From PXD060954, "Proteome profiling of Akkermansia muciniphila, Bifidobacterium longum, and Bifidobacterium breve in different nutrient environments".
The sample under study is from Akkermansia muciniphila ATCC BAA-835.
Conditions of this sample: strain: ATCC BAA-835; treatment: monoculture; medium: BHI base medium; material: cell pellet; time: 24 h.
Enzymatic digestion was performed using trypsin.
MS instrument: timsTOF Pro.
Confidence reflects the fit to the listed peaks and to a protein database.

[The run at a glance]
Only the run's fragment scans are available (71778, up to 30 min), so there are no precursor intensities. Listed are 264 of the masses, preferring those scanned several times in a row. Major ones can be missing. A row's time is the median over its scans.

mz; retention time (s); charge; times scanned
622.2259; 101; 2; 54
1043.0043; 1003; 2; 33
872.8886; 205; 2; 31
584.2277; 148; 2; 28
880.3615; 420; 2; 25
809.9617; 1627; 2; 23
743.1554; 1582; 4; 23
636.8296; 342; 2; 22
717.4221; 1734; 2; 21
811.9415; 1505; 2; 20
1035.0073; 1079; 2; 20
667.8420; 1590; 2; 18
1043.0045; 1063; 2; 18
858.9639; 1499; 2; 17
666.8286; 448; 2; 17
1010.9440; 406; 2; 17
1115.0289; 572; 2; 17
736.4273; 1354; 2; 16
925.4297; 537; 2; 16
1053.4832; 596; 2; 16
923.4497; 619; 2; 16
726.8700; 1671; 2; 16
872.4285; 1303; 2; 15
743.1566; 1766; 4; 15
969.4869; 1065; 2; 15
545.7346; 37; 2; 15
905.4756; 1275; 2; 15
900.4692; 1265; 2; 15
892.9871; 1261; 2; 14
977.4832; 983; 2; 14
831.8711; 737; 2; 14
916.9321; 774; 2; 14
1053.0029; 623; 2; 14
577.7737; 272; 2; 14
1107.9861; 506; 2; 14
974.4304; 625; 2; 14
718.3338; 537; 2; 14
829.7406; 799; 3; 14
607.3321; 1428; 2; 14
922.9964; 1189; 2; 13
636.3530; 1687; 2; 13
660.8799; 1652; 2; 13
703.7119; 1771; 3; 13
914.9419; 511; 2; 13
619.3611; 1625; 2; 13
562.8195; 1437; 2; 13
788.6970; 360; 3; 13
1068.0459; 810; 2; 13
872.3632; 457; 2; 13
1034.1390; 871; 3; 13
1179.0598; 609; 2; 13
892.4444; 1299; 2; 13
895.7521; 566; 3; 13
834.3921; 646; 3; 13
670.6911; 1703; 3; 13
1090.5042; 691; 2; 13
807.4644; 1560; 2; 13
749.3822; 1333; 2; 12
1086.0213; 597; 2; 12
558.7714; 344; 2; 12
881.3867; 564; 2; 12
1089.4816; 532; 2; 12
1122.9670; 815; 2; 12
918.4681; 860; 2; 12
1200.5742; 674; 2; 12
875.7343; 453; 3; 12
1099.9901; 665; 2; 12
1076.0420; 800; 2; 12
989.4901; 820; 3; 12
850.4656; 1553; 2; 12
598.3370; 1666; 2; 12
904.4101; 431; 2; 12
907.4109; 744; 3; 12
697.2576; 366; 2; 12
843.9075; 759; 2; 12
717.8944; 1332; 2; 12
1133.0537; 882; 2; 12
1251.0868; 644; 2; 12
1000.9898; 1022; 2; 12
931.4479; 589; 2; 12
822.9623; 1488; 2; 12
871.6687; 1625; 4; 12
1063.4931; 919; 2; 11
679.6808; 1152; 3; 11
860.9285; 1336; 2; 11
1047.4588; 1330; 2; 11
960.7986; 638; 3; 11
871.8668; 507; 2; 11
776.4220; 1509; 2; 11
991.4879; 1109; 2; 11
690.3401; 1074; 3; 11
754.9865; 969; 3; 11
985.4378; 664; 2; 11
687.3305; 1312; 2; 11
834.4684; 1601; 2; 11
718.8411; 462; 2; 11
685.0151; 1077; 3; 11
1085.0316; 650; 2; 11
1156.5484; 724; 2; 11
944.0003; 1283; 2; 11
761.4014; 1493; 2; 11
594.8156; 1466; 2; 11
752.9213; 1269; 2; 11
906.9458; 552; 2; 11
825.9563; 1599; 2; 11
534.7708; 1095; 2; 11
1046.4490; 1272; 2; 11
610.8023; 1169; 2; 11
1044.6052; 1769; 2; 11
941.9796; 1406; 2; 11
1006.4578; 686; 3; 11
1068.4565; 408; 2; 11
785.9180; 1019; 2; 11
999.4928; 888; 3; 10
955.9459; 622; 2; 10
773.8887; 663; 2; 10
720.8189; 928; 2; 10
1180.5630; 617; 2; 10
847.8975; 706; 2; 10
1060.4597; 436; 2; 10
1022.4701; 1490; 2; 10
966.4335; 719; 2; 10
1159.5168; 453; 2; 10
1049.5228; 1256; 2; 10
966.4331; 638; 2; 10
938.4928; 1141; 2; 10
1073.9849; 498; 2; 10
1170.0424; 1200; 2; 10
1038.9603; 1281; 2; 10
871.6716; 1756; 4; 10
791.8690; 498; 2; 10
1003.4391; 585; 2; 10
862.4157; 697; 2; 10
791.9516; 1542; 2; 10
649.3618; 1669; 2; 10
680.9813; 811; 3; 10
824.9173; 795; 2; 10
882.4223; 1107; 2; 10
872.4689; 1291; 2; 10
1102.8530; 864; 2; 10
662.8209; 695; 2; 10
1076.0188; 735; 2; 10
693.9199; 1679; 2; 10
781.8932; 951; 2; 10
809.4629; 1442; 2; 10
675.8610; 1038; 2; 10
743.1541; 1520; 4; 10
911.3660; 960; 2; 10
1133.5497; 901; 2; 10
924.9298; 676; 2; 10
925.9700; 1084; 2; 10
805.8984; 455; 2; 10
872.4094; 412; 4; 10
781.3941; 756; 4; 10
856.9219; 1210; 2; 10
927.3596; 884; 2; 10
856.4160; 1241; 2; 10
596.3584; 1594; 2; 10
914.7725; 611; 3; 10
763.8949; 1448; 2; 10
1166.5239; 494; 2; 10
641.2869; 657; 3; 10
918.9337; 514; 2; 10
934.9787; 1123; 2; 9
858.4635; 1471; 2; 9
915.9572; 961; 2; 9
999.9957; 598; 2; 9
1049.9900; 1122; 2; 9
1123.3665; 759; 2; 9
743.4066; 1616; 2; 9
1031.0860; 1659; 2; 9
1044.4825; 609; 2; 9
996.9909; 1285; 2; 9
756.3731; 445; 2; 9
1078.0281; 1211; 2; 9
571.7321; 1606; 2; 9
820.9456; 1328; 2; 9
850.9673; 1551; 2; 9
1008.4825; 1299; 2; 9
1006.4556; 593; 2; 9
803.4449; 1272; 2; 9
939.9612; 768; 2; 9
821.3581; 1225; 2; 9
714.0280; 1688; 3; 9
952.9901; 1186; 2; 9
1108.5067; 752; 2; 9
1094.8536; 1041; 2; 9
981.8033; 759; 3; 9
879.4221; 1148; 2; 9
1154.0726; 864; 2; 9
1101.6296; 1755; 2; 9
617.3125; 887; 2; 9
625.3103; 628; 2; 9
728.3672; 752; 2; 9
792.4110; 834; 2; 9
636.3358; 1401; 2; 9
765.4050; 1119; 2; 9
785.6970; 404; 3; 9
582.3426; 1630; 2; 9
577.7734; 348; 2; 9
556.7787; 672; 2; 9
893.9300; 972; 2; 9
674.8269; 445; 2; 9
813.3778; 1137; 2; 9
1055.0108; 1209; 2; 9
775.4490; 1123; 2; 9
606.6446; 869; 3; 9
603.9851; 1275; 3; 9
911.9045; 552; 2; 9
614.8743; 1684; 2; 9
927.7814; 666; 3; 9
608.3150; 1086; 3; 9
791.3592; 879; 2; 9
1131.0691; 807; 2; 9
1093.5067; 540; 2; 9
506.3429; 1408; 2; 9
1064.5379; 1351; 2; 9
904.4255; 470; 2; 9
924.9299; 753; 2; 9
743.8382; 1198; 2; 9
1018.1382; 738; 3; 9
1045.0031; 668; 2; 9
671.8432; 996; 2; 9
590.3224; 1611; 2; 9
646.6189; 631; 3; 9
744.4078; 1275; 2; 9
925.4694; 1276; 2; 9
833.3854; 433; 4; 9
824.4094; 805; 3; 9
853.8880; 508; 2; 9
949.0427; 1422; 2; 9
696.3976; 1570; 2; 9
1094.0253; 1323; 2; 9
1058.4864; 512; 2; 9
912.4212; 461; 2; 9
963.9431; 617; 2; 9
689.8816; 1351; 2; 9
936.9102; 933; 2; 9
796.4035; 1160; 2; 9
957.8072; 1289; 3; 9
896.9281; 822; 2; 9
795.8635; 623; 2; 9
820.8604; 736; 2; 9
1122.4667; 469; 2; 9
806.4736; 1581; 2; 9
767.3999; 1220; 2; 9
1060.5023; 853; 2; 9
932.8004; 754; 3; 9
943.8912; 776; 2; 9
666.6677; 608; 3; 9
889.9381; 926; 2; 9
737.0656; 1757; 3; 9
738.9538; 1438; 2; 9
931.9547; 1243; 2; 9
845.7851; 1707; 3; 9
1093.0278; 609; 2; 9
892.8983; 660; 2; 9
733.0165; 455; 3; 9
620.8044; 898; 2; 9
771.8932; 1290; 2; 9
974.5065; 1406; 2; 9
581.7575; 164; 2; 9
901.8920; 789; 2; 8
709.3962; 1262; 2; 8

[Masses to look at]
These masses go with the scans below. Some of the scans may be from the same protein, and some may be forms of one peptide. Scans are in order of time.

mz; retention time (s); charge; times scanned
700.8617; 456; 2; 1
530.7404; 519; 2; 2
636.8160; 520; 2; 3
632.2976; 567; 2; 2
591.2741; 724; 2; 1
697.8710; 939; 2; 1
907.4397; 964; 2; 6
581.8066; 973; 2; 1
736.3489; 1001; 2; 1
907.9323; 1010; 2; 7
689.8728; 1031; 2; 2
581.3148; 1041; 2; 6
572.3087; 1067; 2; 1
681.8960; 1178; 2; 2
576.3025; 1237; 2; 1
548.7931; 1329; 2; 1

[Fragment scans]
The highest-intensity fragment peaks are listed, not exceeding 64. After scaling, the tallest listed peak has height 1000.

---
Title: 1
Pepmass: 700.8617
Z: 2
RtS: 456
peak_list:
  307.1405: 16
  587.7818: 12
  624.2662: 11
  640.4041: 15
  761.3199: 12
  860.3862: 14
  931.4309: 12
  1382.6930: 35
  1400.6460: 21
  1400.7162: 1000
Proposed sequence: KVLEAVHTTDC(+57.02)K
Probability correct: 90%
Fragment matches: 1400.7162 -> p | 307.1405 -> y2 | 640.4041 -> b6 | 860.3862 -> y7 | 761.3199 -> y6 | 931.4309 -> y8 | 624.2662 -> y5

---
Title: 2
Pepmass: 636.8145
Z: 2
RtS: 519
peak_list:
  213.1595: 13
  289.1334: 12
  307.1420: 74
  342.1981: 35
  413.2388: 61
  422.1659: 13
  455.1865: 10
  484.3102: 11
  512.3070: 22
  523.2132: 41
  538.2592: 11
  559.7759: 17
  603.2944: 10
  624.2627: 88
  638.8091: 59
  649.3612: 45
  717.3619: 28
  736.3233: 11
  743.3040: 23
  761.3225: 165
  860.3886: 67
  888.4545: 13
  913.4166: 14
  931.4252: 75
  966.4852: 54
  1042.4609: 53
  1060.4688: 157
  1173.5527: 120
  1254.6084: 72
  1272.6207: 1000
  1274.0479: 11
Compared with scan 1, this peptide measures about 128.09 Da lighter. The peaks in common include scan 1's y2, y5, y6, y7 and y8. Shifted by that mass: scan 1's b6 to 512.3070 (b5 here).
Proposed sequence: VLEAVHTTDC(+57.02)K
Probability correct: 99%
Fragment matches: 1272.6207 -> p | 761.3225 -> y6 | 1060.4688 -> y9 | 1173.5527 -> y10 | 624.2627 -> y5 | 931.4252 -> y8 | 307.1420 -> y2 | 860.3886 -> y7 | 413.2388 -> b4 | 966.4852 -> b9 | 1042.4609 -> y9-H2O | 649.3612 -> b6 | 523.2132 -> y4 | 342.1981 -> b3 | 743.3040 -> y6-H2O | 512.3070 -> b5 | 913.4166 -> y8-H2O | 213.1595 -> b2 | 422.1659 -> y3 | 289.1334 -> y2-H2O | 484.3102 -> a5 | 455.1865 -> internal-HTTD

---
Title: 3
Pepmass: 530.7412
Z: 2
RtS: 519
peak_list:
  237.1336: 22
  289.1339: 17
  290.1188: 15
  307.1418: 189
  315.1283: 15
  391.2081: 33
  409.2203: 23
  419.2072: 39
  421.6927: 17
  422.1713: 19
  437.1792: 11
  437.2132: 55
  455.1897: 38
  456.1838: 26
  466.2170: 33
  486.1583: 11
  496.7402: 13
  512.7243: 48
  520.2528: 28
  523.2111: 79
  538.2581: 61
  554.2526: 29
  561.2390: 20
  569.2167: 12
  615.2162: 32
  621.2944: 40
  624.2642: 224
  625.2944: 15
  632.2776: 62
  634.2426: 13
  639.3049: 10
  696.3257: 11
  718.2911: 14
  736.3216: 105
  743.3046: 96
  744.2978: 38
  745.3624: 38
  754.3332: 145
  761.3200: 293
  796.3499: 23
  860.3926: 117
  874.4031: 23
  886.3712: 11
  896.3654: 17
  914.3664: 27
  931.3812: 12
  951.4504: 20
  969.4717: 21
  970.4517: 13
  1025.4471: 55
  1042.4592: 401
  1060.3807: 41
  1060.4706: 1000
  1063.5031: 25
Relative to scan 2, this peptide measures about 212.15 Da lighter. The peaks in common include that scan's y2, y3, y4, y5, y6 and y7. Moved by the same mass: that scan's b6 to 437.2132 (b4 here), b9 to 754.3332 (b7 here).
Proposed sequence: EAVHTTDC(+57.02)K
Probability correct: 99%
Fragment matches: 1060.4706 -> p | 761.3200 -> y6 | 624.2642 -> y5 | 307.1418 -> y2 | 754.3332 -> b7 | 860.3926 -> y7 | 736.3216 -> b7-H2O | 743.3046 -> y6-H2O | 523.2111 -> y4 | 538.2581 -> b5 | 437.2132 -> b4 | 621.2944 -> b6-H2O | 419.2072 -> b4-H2O | 455.1897 -> internal-HTTD | 744.2978 -> y6-NH3 | 466.2170 -> y8++ | 520.2528 -> b5-H2O | 914.3664 -> b8 | 409.2203 -> a4 | 237.1336 -> internal-VH | 422.1713 -> y3 | 896.3654 -> b8-H2O | 289.1339 -> y2-H2O | 421.6927 -> y7-H2O++ | 290.1188 -> y2-NH3 | 886.3712 -> a8 | 639.3049 -> b6

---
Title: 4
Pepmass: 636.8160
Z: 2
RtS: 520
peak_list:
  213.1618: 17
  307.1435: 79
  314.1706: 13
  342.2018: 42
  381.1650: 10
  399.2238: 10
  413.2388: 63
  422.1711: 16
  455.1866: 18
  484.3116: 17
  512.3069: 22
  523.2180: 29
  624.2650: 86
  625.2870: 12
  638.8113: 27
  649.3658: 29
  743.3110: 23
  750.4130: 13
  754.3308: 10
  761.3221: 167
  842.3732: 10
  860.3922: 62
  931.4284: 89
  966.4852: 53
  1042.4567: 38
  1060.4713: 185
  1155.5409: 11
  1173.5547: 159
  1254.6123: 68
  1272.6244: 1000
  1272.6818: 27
Same precursor as scan 2 and at about the same time. The peaks in common include scan 2's y3, y4, y5, y6, y7, y8, y9 and y10.
Proposed sequence: VLEAVHTTDC(+57.02)K
Probability correct: 99%
Fragment matches: 1272.6244 -> p | 1060.4713 -> y9 | 761.3221 -> y6 | 1173.5547 -> y10 | 931.4284 -> y8 | 624.2650 -> y5 | 307.1435 -> y2 | 413.2388 -> b4 | 860.3922 -> y7 | 966.4852 -> b9 | 342.2018 -> b3 | 1042.4567 -> y9-H2O | 523.2180 -> y4 | 649.3658 -> b6 | 743.3110 -> y6-H2O | 512.3069 -> b5 | 455.1866 -> internal-HTTD | 484.3116 -> a5 | 213.1618 -> b2 | 422.1711 -> y3 | 314.1706 -> internal-LEA | 750.4130 -> b7 | 1155.5409 -> y10-H2O | 381.1650 -> y6++ | 842.3732 -> y7-H2O

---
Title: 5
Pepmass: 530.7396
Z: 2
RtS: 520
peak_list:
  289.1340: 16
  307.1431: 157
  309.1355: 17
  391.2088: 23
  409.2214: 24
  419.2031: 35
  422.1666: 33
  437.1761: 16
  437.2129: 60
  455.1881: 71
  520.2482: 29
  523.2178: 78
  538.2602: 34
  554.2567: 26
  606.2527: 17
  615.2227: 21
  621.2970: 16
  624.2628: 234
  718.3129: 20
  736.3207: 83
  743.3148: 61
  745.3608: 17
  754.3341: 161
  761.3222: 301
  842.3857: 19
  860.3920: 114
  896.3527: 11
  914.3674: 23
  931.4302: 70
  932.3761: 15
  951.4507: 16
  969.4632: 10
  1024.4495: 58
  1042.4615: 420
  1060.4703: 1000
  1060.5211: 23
The same precursor as scan 3 and at about the same time. The peaks in common include that scan's b7, b8, y2, y3, y4, y5, y6 and y7.
Proposed sequence: EAVHTTDC(+57.02)K
Probability correct: 99%
Fragment matches: 1060.4703 -> p | 761.3222 -> y6 | 624.2628 -> y5 | 754.3341 -> b7 | 307.1431 -> y2 | 860.3920 -> y7 | 736.3207 -> b7-H2O | 523.2178 -> y4 | 455.1881 -> internal-HTTD | 931.4302 -> y8 | 743.3148 -> y6-H2O | 437.2129 -> b4 | 419.2031 -> b4-H2O | 538.2602 -> b5 | 422.1666 -> y3 | 520.2482 -> b5-H2O | 409.2214 -> a4 | 914.3674 -> b8 | 842.3857 -> y7-H2O | 606.2527 -> y5-H2O | 289.1340 -> y2-H2O | 621.2970 -> b6-H2O | 896.3527 -> b8-H2O

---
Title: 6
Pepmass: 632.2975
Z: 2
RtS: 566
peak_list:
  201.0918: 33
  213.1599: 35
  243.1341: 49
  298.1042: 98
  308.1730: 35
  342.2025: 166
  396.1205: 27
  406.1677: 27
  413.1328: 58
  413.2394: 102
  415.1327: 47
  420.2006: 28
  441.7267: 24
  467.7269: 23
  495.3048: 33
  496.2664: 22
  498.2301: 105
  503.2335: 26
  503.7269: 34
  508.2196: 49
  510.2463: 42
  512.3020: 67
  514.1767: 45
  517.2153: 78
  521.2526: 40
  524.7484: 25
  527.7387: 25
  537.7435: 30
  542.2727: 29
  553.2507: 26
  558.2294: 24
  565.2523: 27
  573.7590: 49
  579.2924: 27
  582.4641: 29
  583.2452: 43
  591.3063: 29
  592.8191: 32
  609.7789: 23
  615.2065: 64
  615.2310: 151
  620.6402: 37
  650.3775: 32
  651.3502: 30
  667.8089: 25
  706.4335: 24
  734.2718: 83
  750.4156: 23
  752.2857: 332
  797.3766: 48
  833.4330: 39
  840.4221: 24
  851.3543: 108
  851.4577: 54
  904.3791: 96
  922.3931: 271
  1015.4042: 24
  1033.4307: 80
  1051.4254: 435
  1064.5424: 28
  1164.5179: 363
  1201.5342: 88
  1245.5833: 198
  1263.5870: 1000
Against scan 2, the neutral mass is about 9.03 Da lighter. Shared peaks include scan 2's b2, b3, b4 and b5. Shifted by that mass: scan 2's y2 to 298.1042, y3 to 413.1328, y4 to 514.1767, y5 to 615.2310, y6 to 752.2857.
Proposed sequence: VLEAVHTTDC(+47.98)K
Probability correct: 85%
Fragment matches: 1263.5870 -> p | 1051.4254 -> y9 | 1164.5179 -> y10 | 752.2857 -> y6 | 922.3931 -> y8 | 342.2025 -> b3 | 615.2310 -> y5 | 851.3543 -> y7 | 413.2394 -> b4 | 298.1042 -> y2 | 904.3791 -> y8-H2O | 734.2718 -> y6-H2O | 1033.4307 -> y9-H2O | 517.2153 -> y9-H2O++ | 512.3020 -> b5 | 413.1328 -> y3 | 851.4577 -> b8 | 243.1341 -> internal-LE | 573.7590 -> y10-H2O++ | 514.1767 -> y4 | 213.1599 -> b2 | 308.1730 -> internal-AVH | 750.4156 -> b7

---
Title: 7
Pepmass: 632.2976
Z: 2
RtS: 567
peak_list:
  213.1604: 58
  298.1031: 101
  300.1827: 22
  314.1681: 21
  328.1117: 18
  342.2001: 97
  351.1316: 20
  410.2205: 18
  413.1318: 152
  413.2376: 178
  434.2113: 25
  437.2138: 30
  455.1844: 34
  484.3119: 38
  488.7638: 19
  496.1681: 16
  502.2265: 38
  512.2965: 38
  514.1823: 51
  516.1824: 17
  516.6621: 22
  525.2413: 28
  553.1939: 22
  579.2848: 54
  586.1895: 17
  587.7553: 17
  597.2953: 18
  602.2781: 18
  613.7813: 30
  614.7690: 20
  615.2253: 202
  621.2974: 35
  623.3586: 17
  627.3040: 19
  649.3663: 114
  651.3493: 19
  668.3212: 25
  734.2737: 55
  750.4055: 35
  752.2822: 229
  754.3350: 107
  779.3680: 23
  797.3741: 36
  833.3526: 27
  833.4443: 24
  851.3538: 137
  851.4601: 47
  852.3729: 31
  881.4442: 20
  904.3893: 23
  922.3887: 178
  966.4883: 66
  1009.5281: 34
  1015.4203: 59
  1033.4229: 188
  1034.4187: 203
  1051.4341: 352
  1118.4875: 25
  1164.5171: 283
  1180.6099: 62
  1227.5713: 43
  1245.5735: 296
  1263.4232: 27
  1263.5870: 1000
The same precursor as scan 6 and at about the same time. Shared peaks include scan 6's y3, y4, y5, y6, y7, y8, y9 and y10.
Proposed sequence: VLEAVHTTDC(+47.98)K
Probability correct: 90%
Fragment matches: 1263.5870 -> p | 1051.4341 -> y9 | 1164.5171 -> y10 | 752.2822 -> y6 | 1034.4187 -> y9-NH3 | 615.2253 -> y5 | 1033.4229 -> y9-H2O | 413.2376 -> b4 | 922.3887 -> y8 | 413.1318 -> y3 | 851.3538 -> y7 | 649.3663 -> b6 | 298.1031 -> y2 | 342.2001 -> b3 | 966.4883 -> b9 | 213.1604 -> b2 | 734.2737 -> y6-H2O | 514.1823 -> y4 | 851.4601 -> b8 | 750.4055 -> b7 | 455.1844 -> internal-HTTD | 437.2138 -> internal-EAVH | 833.3526 -> y7-H2O | 833.4443 -> b8-H2O | 904.3893 -> y8-H2O | 314.1681 -> internal-LEA | 496.1681 -> y4-H2O

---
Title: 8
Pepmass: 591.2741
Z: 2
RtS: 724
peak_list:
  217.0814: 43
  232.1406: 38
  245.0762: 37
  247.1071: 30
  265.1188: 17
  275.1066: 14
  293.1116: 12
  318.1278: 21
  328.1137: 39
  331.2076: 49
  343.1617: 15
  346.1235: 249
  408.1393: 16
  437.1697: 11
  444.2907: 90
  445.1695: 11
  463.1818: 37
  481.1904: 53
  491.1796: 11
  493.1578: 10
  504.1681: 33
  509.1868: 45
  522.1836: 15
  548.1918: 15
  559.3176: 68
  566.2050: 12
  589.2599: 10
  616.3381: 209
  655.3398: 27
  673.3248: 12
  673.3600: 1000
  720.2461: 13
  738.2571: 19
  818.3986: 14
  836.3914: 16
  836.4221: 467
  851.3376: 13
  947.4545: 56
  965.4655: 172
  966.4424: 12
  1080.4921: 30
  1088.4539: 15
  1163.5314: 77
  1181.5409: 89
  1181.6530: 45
Proposed sequence: TDEYGGDLVGR
Probability correct: 99%
Fragment matches: 673.3600 -> y7 | 836.4221 -> y8 | 346.1235 -> b3 | 616.3381 -> y6 | 965.4655 -> y9 | 444.2907 -> y4 | 1181.5409 -> p | 559.3176 -> y5 | 947.4545 -> y9-H2O | 481.1904 -> a4 | 331.2076 -> y3 | 509.1868 -> b4 | 217.0814 -> b2 | 328.1137 -> b3-H2O | 232.1406 -> y2 | 245.0762 -> internal-DE | 1080.4921 -> y10 | 318.1278 -> a3 | 738.2571 -> b7 | 265.1188 -> internal-EY-CO | 408.1393 -> internal-DEY | 548.1918 -> b5-H2O | 343.1617 -> internal-GGDL | 851.3376 -> b8 | 720.2461 -> b7-H2O | 293.1116 -> internal-EY | 566.2050 -> b5 | 491.1796 -> b4-H2O

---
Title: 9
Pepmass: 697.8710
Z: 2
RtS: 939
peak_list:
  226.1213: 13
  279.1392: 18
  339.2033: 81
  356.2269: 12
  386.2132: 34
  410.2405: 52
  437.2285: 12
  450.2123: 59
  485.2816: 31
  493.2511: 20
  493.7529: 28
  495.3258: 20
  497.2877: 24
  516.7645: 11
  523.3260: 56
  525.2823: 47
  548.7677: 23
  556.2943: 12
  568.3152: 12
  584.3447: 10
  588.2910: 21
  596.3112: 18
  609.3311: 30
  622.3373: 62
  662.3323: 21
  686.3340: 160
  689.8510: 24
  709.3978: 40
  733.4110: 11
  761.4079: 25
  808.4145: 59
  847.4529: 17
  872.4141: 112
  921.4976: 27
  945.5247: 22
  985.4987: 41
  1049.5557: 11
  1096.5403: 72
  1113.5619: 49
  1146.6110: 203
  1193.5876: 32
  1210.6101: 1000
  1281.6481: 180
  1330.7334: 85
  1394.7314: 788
Proposed sequence: IAPQLWHVGM(+15.99)AR
Probability correct: 99%
Fragment matches: 1210.6101 -> y10 | 1394.7314 -> p | 1146.6110 -> y10-CH4SO | 1281.6481 -> y11 | 686.3340 -> y6 | 872.4141 -> y7 | 339.2033 -> internal-PQL | 1096.5403 -> y9-NH3 | 622.3373 -> y6-CH4SO | 450.2123 -> y4 | 808.4145 -> y7-CH4SO | 523.3260 -> b5 | 410.2405 -> b4 | 1113.5619 -> y9 | 525.2823 -> internal-PQLW | 985.4987 -> y8 | 709.3978 -> b6 | 386.2132 -> y4-CH4SO | 1193.5876 -> y10-NH3 | 485.2816 -> y5-CH4SO | 921.4976 -> y8-CH4SO | 761.4079 -> internal-PQLWHV | 548.7677 -> y9-NH3++ | 945.5247 -> b8 | 493.2511 -> y8++ | 495.3258 -> a5 | 437.2285 -> internal-LWH | 1049.5557 -> y9-CH4SO

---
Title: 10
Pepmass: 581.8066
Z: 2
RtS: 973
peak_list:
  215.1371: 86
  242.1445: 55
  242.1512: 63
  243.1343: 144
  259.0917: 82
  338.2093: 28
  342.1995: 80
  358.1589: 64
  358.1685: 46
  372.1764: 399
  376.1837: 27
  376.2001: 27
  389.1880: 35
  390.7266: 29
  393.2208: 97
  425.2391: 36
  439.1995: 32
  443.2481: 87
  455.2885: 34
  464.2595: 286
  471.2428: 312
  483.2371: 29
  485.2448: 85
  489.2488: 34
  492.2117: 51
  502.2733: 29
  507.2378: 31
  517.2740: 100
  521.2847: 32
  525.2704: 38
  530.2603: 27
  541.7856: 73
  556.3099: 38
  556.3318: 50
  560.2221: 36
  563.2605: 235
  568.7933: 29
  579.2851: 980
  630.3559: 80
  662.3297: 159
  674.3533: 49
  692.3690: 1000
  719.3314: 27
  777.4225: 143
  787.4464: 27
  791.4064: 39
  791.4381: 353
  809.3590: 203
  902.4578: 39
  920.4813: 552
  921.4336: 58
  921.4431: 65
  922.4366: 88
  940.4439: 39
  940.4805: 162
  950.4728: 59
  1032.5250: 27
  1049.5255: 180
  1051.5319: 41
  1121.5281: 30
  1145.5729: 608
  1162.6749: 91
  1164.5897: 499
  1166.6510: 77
Proposed sequence: IEEVIDAFAR
Probability correct: 99%
Fragment matches: 692.3690 -> y6 | 579.2851 -> y5 | 920.4813 -> y8 | 372.1764 -> b3 | 791.4381 -> y7 | 471.2428 -> b4 | 464.2595 -> y4 | 1049.5255 -> y9 | 243.1343 -> b2 | 393.2208 -> y3 | 443.2481 -> a4 | 215.1371 -> a2 | 259.0917 -> internal-EE | 342.1995 -> internal-EVI | 358.1589 -> internal-EEV | 674.3533 -> y6-H2O | 902.4578 -> y8-H2O | 525.2704 -> y9++ | 376.2001 -> y3-NH3

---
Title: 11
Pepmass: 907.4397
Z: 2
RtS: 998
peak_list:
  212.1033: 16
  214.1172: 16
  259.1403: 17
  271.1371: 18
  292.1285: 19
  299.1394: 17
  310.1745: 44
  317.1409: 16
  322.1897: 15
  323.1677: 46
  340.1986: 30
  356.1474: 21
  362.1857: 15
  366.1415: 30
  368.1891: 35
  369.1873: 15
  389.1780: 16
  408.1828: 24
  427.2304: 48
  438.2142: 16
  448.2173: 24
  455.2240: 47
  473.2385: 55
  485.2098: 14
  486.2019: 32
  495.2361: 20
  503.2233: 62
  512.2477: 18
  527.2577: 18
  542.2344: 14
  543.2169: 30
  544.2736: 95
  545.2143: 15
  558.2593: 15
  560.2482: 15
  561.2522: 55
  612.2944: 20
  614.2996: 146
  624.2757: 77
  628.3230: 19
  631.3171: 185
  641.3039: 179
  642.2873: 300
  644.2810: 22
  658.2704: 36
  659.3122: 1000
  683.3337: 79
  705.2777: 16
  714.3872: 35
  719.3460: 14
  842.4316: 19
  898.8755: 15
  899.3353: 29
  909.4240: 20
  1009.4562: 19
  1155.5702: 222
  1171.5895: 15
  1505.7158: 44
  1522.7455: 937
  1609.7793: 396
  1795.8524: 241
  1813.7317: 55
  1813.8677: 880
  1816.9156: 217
Proposed sequence: GFSPNGVPTDQVAAYYK
Probability correct: 99%
Fragment matches: 659.3122 -> b7 | 1522.7455 -> y14 | 1813.8677 -> p | 1609.7793 -> y15 | 642.2873 -> b7-NH3 | 1155.5702 -> y10 | 631.3171 -> a7 | 641.3039 -> b7-H2O | 544.2736 -> y4 | 503.2233 -> b5 | 473.2385 -> y3 | 455.2240 -> y3-H2O | 1505.7158 -> y14-NH3 | 310.1745 -> y2 | 368.1891 -> internal-PNGV | 714.3872 -> y6 | 486.2019 -> b5-NH3 | 543.2169 -> b6-NH3 | 612.2944 -> internal-PTDQVA | 292.1285 -> b3 | 842.4316 -> y7 | 271.1371 -> internal-NGV | 212.1033 -> internal-PN | 389.1780 -> b4 | 560.2482 -> b6 | 485.2098 -> b5-H2O | 542.2344 -> b6-H2O

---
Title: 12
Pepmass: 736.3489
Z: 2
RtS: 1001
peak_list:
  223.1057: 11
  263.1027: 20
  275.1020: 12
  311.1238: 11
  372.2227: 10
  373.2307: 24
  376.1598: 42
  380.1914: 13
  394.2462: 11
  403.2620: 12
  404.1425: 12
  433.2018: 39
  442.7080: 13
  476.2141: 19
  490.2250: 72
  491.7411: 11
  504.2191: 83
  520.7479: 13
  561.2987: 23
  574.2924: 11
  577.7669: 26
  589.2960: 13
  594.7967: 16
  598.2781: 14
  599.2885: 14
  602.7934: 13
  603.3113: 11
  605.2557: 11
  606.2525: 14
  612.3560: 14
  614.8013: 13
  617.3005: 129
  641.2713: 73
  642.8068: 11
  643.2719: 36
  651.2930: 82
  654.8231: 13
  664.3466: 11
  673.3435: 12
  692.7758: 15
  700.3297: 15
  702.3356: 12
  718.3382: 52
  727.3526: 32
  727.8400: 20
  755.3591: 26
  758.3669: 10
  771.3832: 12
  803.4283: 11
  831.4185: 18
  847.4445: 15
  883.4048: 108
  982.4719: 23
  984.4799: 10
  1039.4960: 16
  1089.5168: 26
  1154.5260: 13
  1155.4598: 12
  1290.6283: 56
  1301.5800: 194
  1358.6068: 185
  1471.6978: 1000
Proposed sequence: LGFDGVELHGAHGY
Probability correct: 99%
Fragment matches: 1471.6978 -> p | 1301.5800 -> y12 | 1358.6068 -> y13 | 617.3005 -> b12++ | 883.4048 -> y8 | 504.2191 -> y5 | 651.2930 -> y12++ | 641.2713 -> y6 | 490.2250 -> b5 | 1290.6283 -> b13 | 718.3382 -> b7 | 376.1598 -> y3 | 433.2018 -> b4 | 727.3526 -> p-H2O++ | 577.7669 -> y11++ | 561.2987 -> a6 | 982.4719 -> y9 | 727.8400 -> p-NH3++ | 263.1027 -> internal-FD | 831.4185 -> b8 | 1039.4960 -> y10 | 700.3297 -> b7-H2O | 589.2960 -> b6 | 1154.5260 -> y11 | 380.1914 -> internal-ELH | 803.4283 -> a8 | 491.7411 -> y9++

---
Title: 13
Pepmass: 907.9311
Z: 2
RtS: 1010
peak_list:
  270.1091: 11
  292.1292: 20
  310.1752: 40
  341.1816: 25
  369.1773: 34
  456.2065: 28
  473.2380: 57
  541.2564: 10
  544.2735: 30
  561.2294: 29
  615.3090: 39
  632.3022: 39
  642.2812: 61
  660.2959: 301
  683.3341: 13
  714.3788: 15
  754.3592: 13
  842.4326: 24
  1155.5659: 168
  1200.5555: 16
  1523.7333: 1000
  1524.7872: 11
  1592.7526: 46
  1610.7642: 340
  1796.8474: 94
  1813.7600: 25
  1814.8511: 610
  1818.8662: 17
Compared with scan 11, this peptide measures about 0.98 Da heavier. Shared peaks include that scan's b3, y2, y3, y4, y6, y7 and y10. Shifted by that mass: scan 11's b6 to 561.2294, b7 to 660.2959, y14 to 1523.7333, y15 to 1610.7642.
Proposed sequence: GFSPN(+0.98)GVPTDQVAAYYK
Probability correct: 95%
Fragment matches: 1523.7333 -> y14 | 1814.8511 -> p | 1610.7642 -> y15 | 660.2959 -> b7 | 1155.5659 -> y10 | 642.2812 -> b7-H2O | 473.2380 -> y3 | 1592.7526 -> y15-H2O | 310.1752 -> y2 | 615.3090 -> y5 | 632.3022 -> a7 | 369.1773 -> internal-PN(+0.98)GV | 544.2735 -> y4 | 561.2294 -> b6 | 456.2065 -> y3-NH3 | 842.4326 -> y7 | 292.1292 -> b3 | 1200.5555 -> b12 | 714.3788 -> y6 | 270.1091 -> internal-PN(+0.98)G | 541.2564 -> internal-PTDQV

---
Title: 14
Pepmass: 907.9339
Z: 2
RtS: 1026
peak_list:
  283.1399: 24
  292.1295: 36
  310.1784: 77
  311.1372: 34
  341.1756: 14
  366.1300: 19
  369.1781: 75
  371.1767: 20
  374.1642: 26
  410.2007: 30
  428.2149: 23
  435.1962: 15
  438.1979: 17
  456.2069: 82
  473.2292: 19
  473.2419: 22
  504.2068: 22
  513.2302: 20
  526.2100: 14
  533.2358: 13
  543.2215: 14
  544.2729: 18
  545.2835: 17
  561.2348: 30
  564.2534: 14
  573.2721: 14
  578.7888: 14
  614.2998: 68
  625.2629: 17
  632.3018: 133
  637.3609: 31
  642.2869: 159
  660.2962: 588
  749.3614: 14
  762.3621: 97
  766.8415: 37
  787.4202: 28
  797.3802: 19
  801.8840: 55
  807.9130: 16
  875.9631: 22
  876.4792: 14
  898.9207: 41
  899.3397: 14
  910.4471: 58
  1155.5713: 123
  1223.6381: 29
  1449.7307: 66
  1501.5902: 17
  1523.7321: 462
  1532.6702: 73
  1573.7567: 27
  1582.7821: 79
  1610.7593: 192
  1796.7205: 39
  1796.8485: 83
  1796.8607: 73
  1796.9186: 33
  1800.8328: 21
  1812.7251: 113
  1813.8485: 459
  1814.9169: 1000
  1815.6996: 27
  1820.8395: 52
Same precursor as scan 13 and at about the same time. Recurring here: that scan's b6, b7, y2, y3, y4, y10, y14 and y15.
Proposed sequence: GFSPN(+0.98)GVPTDQVAAYYK
Probability correct: 98%
Fragment matches: 660.2962 -> b7 | 1523.7321 -> y14 | 1610.7593 -> y15 | 642.2869 -> b7-H2O | 632.3018 -> a7 | 1155.5713 -> y10 | 762.3621 -> y14++ | 456.2069 -> y3-NH3 | 310.1784 -> y2 | 369.1781 -> internal-PN(+0.98)GV | 898.9207 -> p-H2O++ | 292.1295 -> b3 | 561.2348 -> b6 | 504.2068 -> b5 | 473.2419 -> y3 | 371.1767 -> b4-H2O | 797.3802 -> y15-NH3++ | 544.2729 -> y4 | 543.2215 -> b6-H2O | 533.2358 -> a6

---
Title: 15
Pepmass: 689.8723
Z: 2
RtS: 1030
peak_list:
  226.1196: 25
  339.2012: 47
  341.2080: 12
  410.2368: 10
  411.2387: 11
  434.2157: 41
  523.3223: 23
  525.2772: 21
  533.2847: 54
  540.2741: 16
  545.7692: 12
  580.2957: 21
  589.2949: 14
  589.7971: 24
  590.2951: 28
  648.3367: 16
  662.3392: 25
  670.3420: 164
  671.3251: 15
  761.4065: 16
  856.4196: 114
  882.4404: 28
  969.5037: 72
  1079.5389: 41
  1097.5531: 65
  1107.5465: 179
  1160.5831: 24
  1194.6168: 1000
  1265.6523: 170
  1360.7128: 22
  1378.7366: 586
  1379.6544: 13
Compared with scan 9, the neutral mass is about 16.00 Da lighter. The peaks in common include that scan's b4 and b5. Shifted by that mass: scan 9's y4 to 434.2157, y6 to 670.3420, y7 to 856.4196, y8 to 969.5037, y9 to 1097.5531.
Proposed sequence: IAPQLWHVGMAR
Probability correct: 99%
Fragment matches: 1194.6168 -> y10 | 1378.7366 -> p | 1265.6523 -> y11 | 670.3420 -> y6 | 856.4196 -> y7 | 969.5037 -> y8 | 1097.5531 -> y9 | 533.2847 -> y5 | 339.2012 -> internal-PQL | 434.2157 -> y4 | 226.1196 -> internal-PQ | 662.3392 -> internal-PQLWH | 523.3223 -> b5 | 525.2772 -> internal-PQLW | 761.4065 -> internal-PQLWHV | 589.2949 -> y10-NH3++ | 410.2368 -> b4

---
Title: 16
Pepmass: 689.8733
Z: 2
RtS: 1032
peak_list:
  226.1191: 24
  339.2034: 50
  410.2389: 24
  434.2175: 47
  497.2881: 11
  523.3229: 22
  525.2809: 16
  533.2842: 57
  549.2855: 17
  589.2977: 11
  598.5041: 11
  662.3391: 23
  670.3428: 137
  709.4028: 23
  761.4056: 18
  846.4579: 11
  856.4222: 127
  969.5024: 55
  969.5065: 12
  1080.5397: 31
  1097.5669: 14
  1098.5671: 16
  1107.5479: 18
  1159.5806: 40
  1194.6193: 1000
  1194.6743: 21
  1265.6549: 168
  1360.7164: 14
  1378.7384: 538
Same precursor as scan 15 and at about the same time. The peaks in common include scan 15's y4, y5, y6, y7, y8, y9, y10 and y11.
Proposed sequence: IAPQLWHVGMAR
Probability correct: 99%
Fragment matches: 1194.6193 -> y10 | 1378.7384 -> p | 1265.6549 -> y11 | 670.3428 -> y6 | 856.4222 -> y7 | 533.2842 -> y5 | 339.2034 -> internal-PQL | 434.2175 -> y4 | 1080.5397 -> y9-NH3 | 226.1191 -> internal-PQ | 410.2389 -> b4 | 662.3391 -> internal-PQLWH | 709.4028 -> b6 | 523.3229 -> b5 | 761.4056 -> internal-PQLWHV | 549.2855 -> y9++ | 525.2809 -> internal-PQLW | 1098.5671 -> y9 M+1 | 1097.5669 -> y9 | 969.5065 -> y8 | 846.4579 -> b7 | 589.2977 -> y10-NH3++

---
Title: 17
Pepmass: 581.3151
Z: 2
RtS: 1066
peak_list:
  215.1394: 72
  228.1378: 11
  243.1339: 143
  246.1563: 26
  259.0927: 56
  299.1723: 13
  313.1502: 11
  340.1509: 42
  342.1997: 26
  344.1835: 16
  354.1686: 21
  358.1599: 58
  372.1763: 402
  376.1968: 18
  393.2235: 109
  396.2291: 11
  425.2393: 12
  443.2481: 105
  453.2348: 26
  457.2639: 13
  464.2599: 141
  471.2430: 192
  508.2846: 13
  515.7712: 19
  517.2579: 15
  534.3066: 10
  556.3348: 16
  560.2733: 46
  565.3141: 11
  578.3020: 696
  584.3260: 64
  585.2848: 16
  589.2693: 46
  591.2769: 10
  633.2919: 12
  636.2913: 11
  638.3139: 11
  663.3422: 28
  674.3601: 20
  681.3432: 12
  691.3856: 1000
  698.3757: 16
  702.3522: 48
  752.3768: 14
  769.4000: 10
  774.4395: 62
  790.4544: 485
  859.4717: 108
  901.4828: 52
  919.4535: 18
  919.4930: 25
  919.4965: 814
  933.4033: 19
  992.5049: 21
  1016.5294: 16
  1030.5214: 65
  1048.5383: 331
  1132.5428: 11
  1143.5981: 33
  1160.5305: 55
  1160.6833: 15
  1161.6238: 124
Proposed sequence: IEEVINAFAR
Probability correct: 99%
Fragment matches: 691.3856 -> y6 | 919.4965 -> y8 | 578.3020 -> y5 | 790.4544 -> y7 | 372.1763 -> b3 | 1048.5383 -> y9 | 471.2430 -> b4 | 243.1339 -> b2 | 464.2599 -> y4 | 1161.6238 -> p | 393.2235 -> y3 | 443.2481 -> a4 | 215.1394 -> a2 | 1030.5214 -> y9-H2O | 584.3260 -> b5 | 358.1599 -> internal-EEV | 259.0927 -> internal-EE | 901.4828 -> y8-H2O | 340.1509 -> internal-EEV-H2O | 246.1563 -> y2 | 342.1997 -> internal-EVI | 453.2348 -> b4-H2O | 354.1686 -> b3-H2O | 674.3601 -> y6-NH3 | 515.7712 -> y9-H2O++ | 376.1968 -> y3-NH3 | 698.3757 -> b6 | 344.1835 -> a3 | 556.3348 -> a5 | 752.3768 -> b7-NH3 | 299.1723 -> internal-INA | 681.3432 -> b6-NH3 | 769.4000 -> b7

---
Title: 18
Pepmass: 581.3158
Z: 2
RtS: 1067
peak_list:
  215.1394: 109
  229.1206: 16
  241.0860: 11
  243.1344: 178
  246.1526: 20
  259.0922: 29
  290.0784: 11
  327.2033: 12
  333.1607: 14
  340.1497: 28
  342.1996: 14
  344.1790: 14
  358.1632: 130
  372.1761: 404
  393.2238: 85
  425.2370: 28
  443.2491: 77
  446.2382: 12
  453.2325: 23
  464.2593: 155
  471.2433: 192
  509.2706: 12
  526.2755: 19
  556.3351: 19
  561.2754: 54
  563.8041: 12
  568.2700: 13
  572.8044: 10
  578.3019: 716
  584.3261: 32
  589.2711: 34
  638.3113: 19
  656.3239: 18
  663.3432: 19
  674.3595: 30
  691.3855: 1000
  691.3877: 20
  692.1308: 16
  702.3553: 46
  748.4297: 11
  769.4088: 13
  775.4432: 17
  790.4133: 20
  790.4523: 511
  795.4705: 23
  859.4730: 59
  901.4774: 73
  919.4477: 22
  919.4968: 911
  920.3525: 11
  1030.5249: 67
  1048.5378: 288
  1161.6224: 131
The same precursor as scan 17 and at about the same time. Shared peaks include scan 17's y2, y3, y4, y5, y6, y7, y8 and y9.
Proposed sequence: IEEVINAFAR
Probability correct: 99%
Fragment matches: 919.4968 -> y8 | 578.3019 -> y5 | 790.4523 -> y7 | 372.1761 -> b3 | 1048.5378 -> y9 | 471.2433 -> b4 | 243.1344 -> b2 | 464.2593 -> y4 | 1161.6224 -> p | 215.1394 -> a2 | 393.2238 -> y3 | 443.2491 -> a4 | 901.4774 -> y8-H2O | 1030.5249 -> y9-H2O | 561.2754 -> y5-NH3 | 584.3261 -> b5 | 674.3595 -> y6-NH3 | 259.0922 -> internal-EE | 453.2325 -> b4-H2O | 246.1526 -> y2 | 691.3877 -> y6 | 556.3351 -> a5 | 342.1996 -> internal-EVI | 344.1790 -> a3 | 769.4088 -> b7 | 446.2382 -> internal-INAF | 327.2033 -> internal-VIN | 572.8044 -> p-NH3++

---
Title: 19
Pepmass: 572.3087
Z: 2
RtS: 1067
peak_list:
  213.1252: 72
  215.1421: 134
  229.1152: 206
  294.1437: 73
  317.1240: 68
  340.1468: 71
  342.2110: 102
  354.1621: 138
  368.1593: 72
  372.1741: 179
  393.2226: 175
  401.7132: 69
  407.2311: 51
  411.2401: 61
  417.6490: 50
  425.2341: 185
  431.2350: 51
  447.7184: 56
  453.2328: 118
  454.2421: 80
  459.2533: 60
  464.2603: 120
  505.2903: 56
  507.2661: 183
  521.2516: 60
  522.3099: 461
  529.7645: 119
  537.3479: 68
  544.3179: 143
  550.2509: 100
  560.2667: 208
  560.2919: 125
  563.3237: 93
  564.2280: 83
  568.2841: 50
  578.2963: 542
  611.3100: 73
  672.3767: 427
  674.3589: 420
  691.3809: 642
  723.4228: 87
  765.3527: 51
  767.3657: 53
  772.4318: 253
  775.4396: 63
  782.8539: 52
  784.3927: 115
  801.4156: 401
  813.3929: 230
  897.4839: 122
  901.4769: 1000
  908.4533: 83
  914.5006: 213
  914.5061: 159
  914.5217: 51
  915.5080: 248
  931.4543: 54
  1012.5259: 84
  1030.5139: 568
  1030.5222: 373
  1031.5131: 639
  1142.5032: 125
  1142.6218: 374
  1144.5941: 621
Proposed sequence: unidentified

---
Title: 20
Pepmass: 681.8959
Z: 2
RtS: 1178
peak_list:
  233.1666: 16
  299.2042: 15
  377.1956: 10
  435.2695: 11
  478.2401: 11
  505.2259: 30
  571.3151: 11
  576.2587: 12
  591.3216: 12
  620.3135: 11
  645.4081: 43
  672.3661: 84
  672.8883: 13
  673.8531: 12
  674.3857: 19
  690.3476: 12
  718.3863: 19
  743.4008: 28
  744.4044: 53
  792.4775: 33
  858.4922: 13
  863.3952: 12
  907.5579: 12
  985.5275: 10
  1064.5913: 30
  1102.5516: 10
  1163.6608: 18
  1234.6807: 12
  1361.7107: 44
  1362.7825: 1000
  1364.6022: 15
Proposed sequence: KAVGSQFPIIFR
Probability correct: 90%
Fragment matches: 1362.7825 -> p | 645.4081 -> y5 | 792.4775 -> y6 | 1064.5913 -> y9 | 718.3863 -> b7 | 1163.6608 -> y10 | 299.2042 -> b3 | 672.8883 -> p-H2O++ | 1234.6807 -> y11 | 435.2695 -> y3 | 571.3151 -> b6

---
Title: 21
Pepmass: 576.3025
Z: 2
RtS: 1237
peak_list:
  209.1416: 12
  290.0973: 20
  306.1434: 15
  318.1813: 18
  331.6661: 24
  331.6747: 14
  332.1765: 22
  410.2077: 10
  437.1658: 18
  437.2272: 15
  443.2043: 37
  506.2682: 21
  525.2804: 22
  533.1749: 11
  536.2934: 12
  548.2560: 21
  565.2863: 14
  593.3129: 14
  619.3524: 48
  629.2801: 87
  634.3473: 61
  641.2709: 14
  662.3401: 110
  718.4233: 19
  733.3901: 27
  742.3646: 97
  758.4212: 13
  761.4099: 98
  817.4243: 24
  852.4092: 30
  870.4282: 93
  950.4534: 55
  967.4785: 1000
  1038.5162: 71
Relative to scan 15, the neutral mass is about 227.14 Da lighter. Moved by the same mass: that scan's y5 to 306.1434 (y3 here), y6 to 443.2043 (y4 here), y7 to 629.2801 (y5 here), y8 to 742.3646 (y6 here), y9 to 870.4282 (y7 here).
Proposed sequence: IAPQLWHVGM
Probability correct: 99%
Fragment matches: 967.4785 -> y8 | 662.3401 -> internal-PQLWH | 761.4099 -> internal-PQLWHV | 742.3646 -> y6 | 870.4282 -> y7 | 629.2801 -> y5 | 1038.5162 -> y9 | 950.4534 -> y8-NH3 | 443.2043 -> y4 | 525.2804 -> internal-PQLW | 437.2272 -> internal-LWH | 306.1434 -> y3 | 565.2863 -> internal-QLWH | 536.2934 -> internal-LWHV

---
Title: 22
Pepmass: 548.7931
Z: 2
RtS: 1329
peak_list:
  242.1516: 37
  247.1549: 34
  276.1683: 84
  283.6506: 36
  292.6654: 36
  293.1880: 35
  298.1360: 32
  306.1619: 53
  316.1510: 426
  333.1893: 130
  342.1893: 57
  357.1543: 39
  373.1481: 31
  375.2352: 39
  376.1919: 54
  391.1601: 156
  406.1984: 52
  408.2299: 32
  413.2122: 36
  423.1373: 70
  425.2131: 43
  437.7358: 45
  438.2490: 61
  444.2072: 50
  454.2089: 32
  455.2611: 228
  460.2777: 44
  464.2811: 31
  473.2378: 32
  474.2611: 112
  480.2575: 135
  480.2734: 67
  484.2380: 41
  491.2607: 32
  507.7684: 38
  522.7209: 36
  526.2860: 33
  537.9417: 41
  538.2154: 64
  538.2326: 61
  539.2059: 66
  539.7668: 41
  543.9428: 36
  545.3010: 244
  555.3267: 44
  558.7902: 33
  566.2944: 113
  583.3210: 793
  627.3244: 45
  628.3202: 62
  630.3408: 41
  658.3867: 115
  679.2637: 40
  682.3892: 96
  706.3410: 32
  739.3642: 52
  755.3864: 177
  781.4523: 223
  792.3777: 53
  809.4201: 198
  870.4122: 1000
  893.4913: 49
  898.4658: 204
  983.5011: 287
Proposed sequence: LIDQFFWK
Probability correct: 99%
Fragment matches: 870.4122 -> y6 | 983.5011 -> y7 | 755.3864 -> y5 | 391.1601 -> internal-DQF | 480.2575 -> y3 | 333.1893 -> y2 | 627.3244 -> y4

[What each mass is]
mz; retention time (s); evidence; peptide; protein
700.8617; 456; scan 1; KVLEAVHTTDC(+57.02)K; NADH:flavin oxidoreductase/NADH oxidase (B2UNP8)
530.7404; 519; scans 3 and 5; EAVHTTDC(+57.02)K; NADH:flavin oxidoreductase/NADH oxidase (B2UNP8)
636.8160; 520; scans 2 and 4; VLEAVHTTDC(+57.02)K; NADH:flavin oxidoreductase/NADH oxidase (B2UNP8)
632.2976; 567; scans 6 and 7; VLEAVHTTDC(+47.98)K; NADH:flavin oxidoreductase/NADH oxidase (B2UNP8)
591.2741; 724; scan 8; TDEYGGDLVGR; NADH:flavin oxidoreductase/NADH oxidase (B2UNP8)
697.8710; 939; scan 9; IAPQLWHVGM(+15.99)AR; NADH:flavin oxidoreductase/NADH oxidase (B2UNP8)
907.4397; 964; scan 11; GFSPNGVPTDQVAAYYK; NADH:flavin oxidoreductase/NADH oxidase (B2UNP8)
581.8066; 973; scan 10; IEEVIDAFAR; NADH:flavin oxidoreductase/NADH oxidase (B2UNP8) (or a close relative)
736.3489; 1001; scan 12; LGFDGVELHGAHGY; NADH:flavin oxidoreductase/NADH oxidase (B2UNP8)
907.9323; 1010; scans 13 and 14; GFSPN(+0.98)GVPTDQVAAYYK; NADH:flavin oxidoreductase/NADH oxidase (B2UNP8)
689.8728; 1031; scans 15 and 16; IAPQLWHVGMAR; NADH:flavin oxidoreductase/NADH oxidase (B2UNP8)
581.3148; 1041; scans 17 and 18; IEEVINAFAR; NADH:flavin oxidoreductase/NADH oxidase (B2UNP8)
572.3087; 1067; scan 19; not assigned; -
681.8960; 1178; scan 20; KAVGSQFPIIFR; NADH:flavin oxidoreductase/NADH oxidase (B2UNP8)
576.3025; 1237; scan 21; IAPQLWHVGM; NADH:flavin oxidoreductase/NADH oxidase (B2UNP8)
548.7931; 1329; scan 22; LIDQFFWK; NADH:flavin oxidoreductase/NADH oxidase (B2UNP8)

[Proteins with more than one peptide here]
- Scans 1, 2, 3, 4, 5, 6, 7, 8, 9, 10, 11, 12, 13, 14, 15, 16, 17, 18, 20, 21 and 22: 12 peptides of NADH:flavin oxidoreductase/NADH oxidase (Amuc_1951, B2UNP8). These scans cover residues 27-43, 85-108, 145-154, 162-183, 189-199 and 212-223 of its 367 residues. 1 of the peptides could also come from a close relative.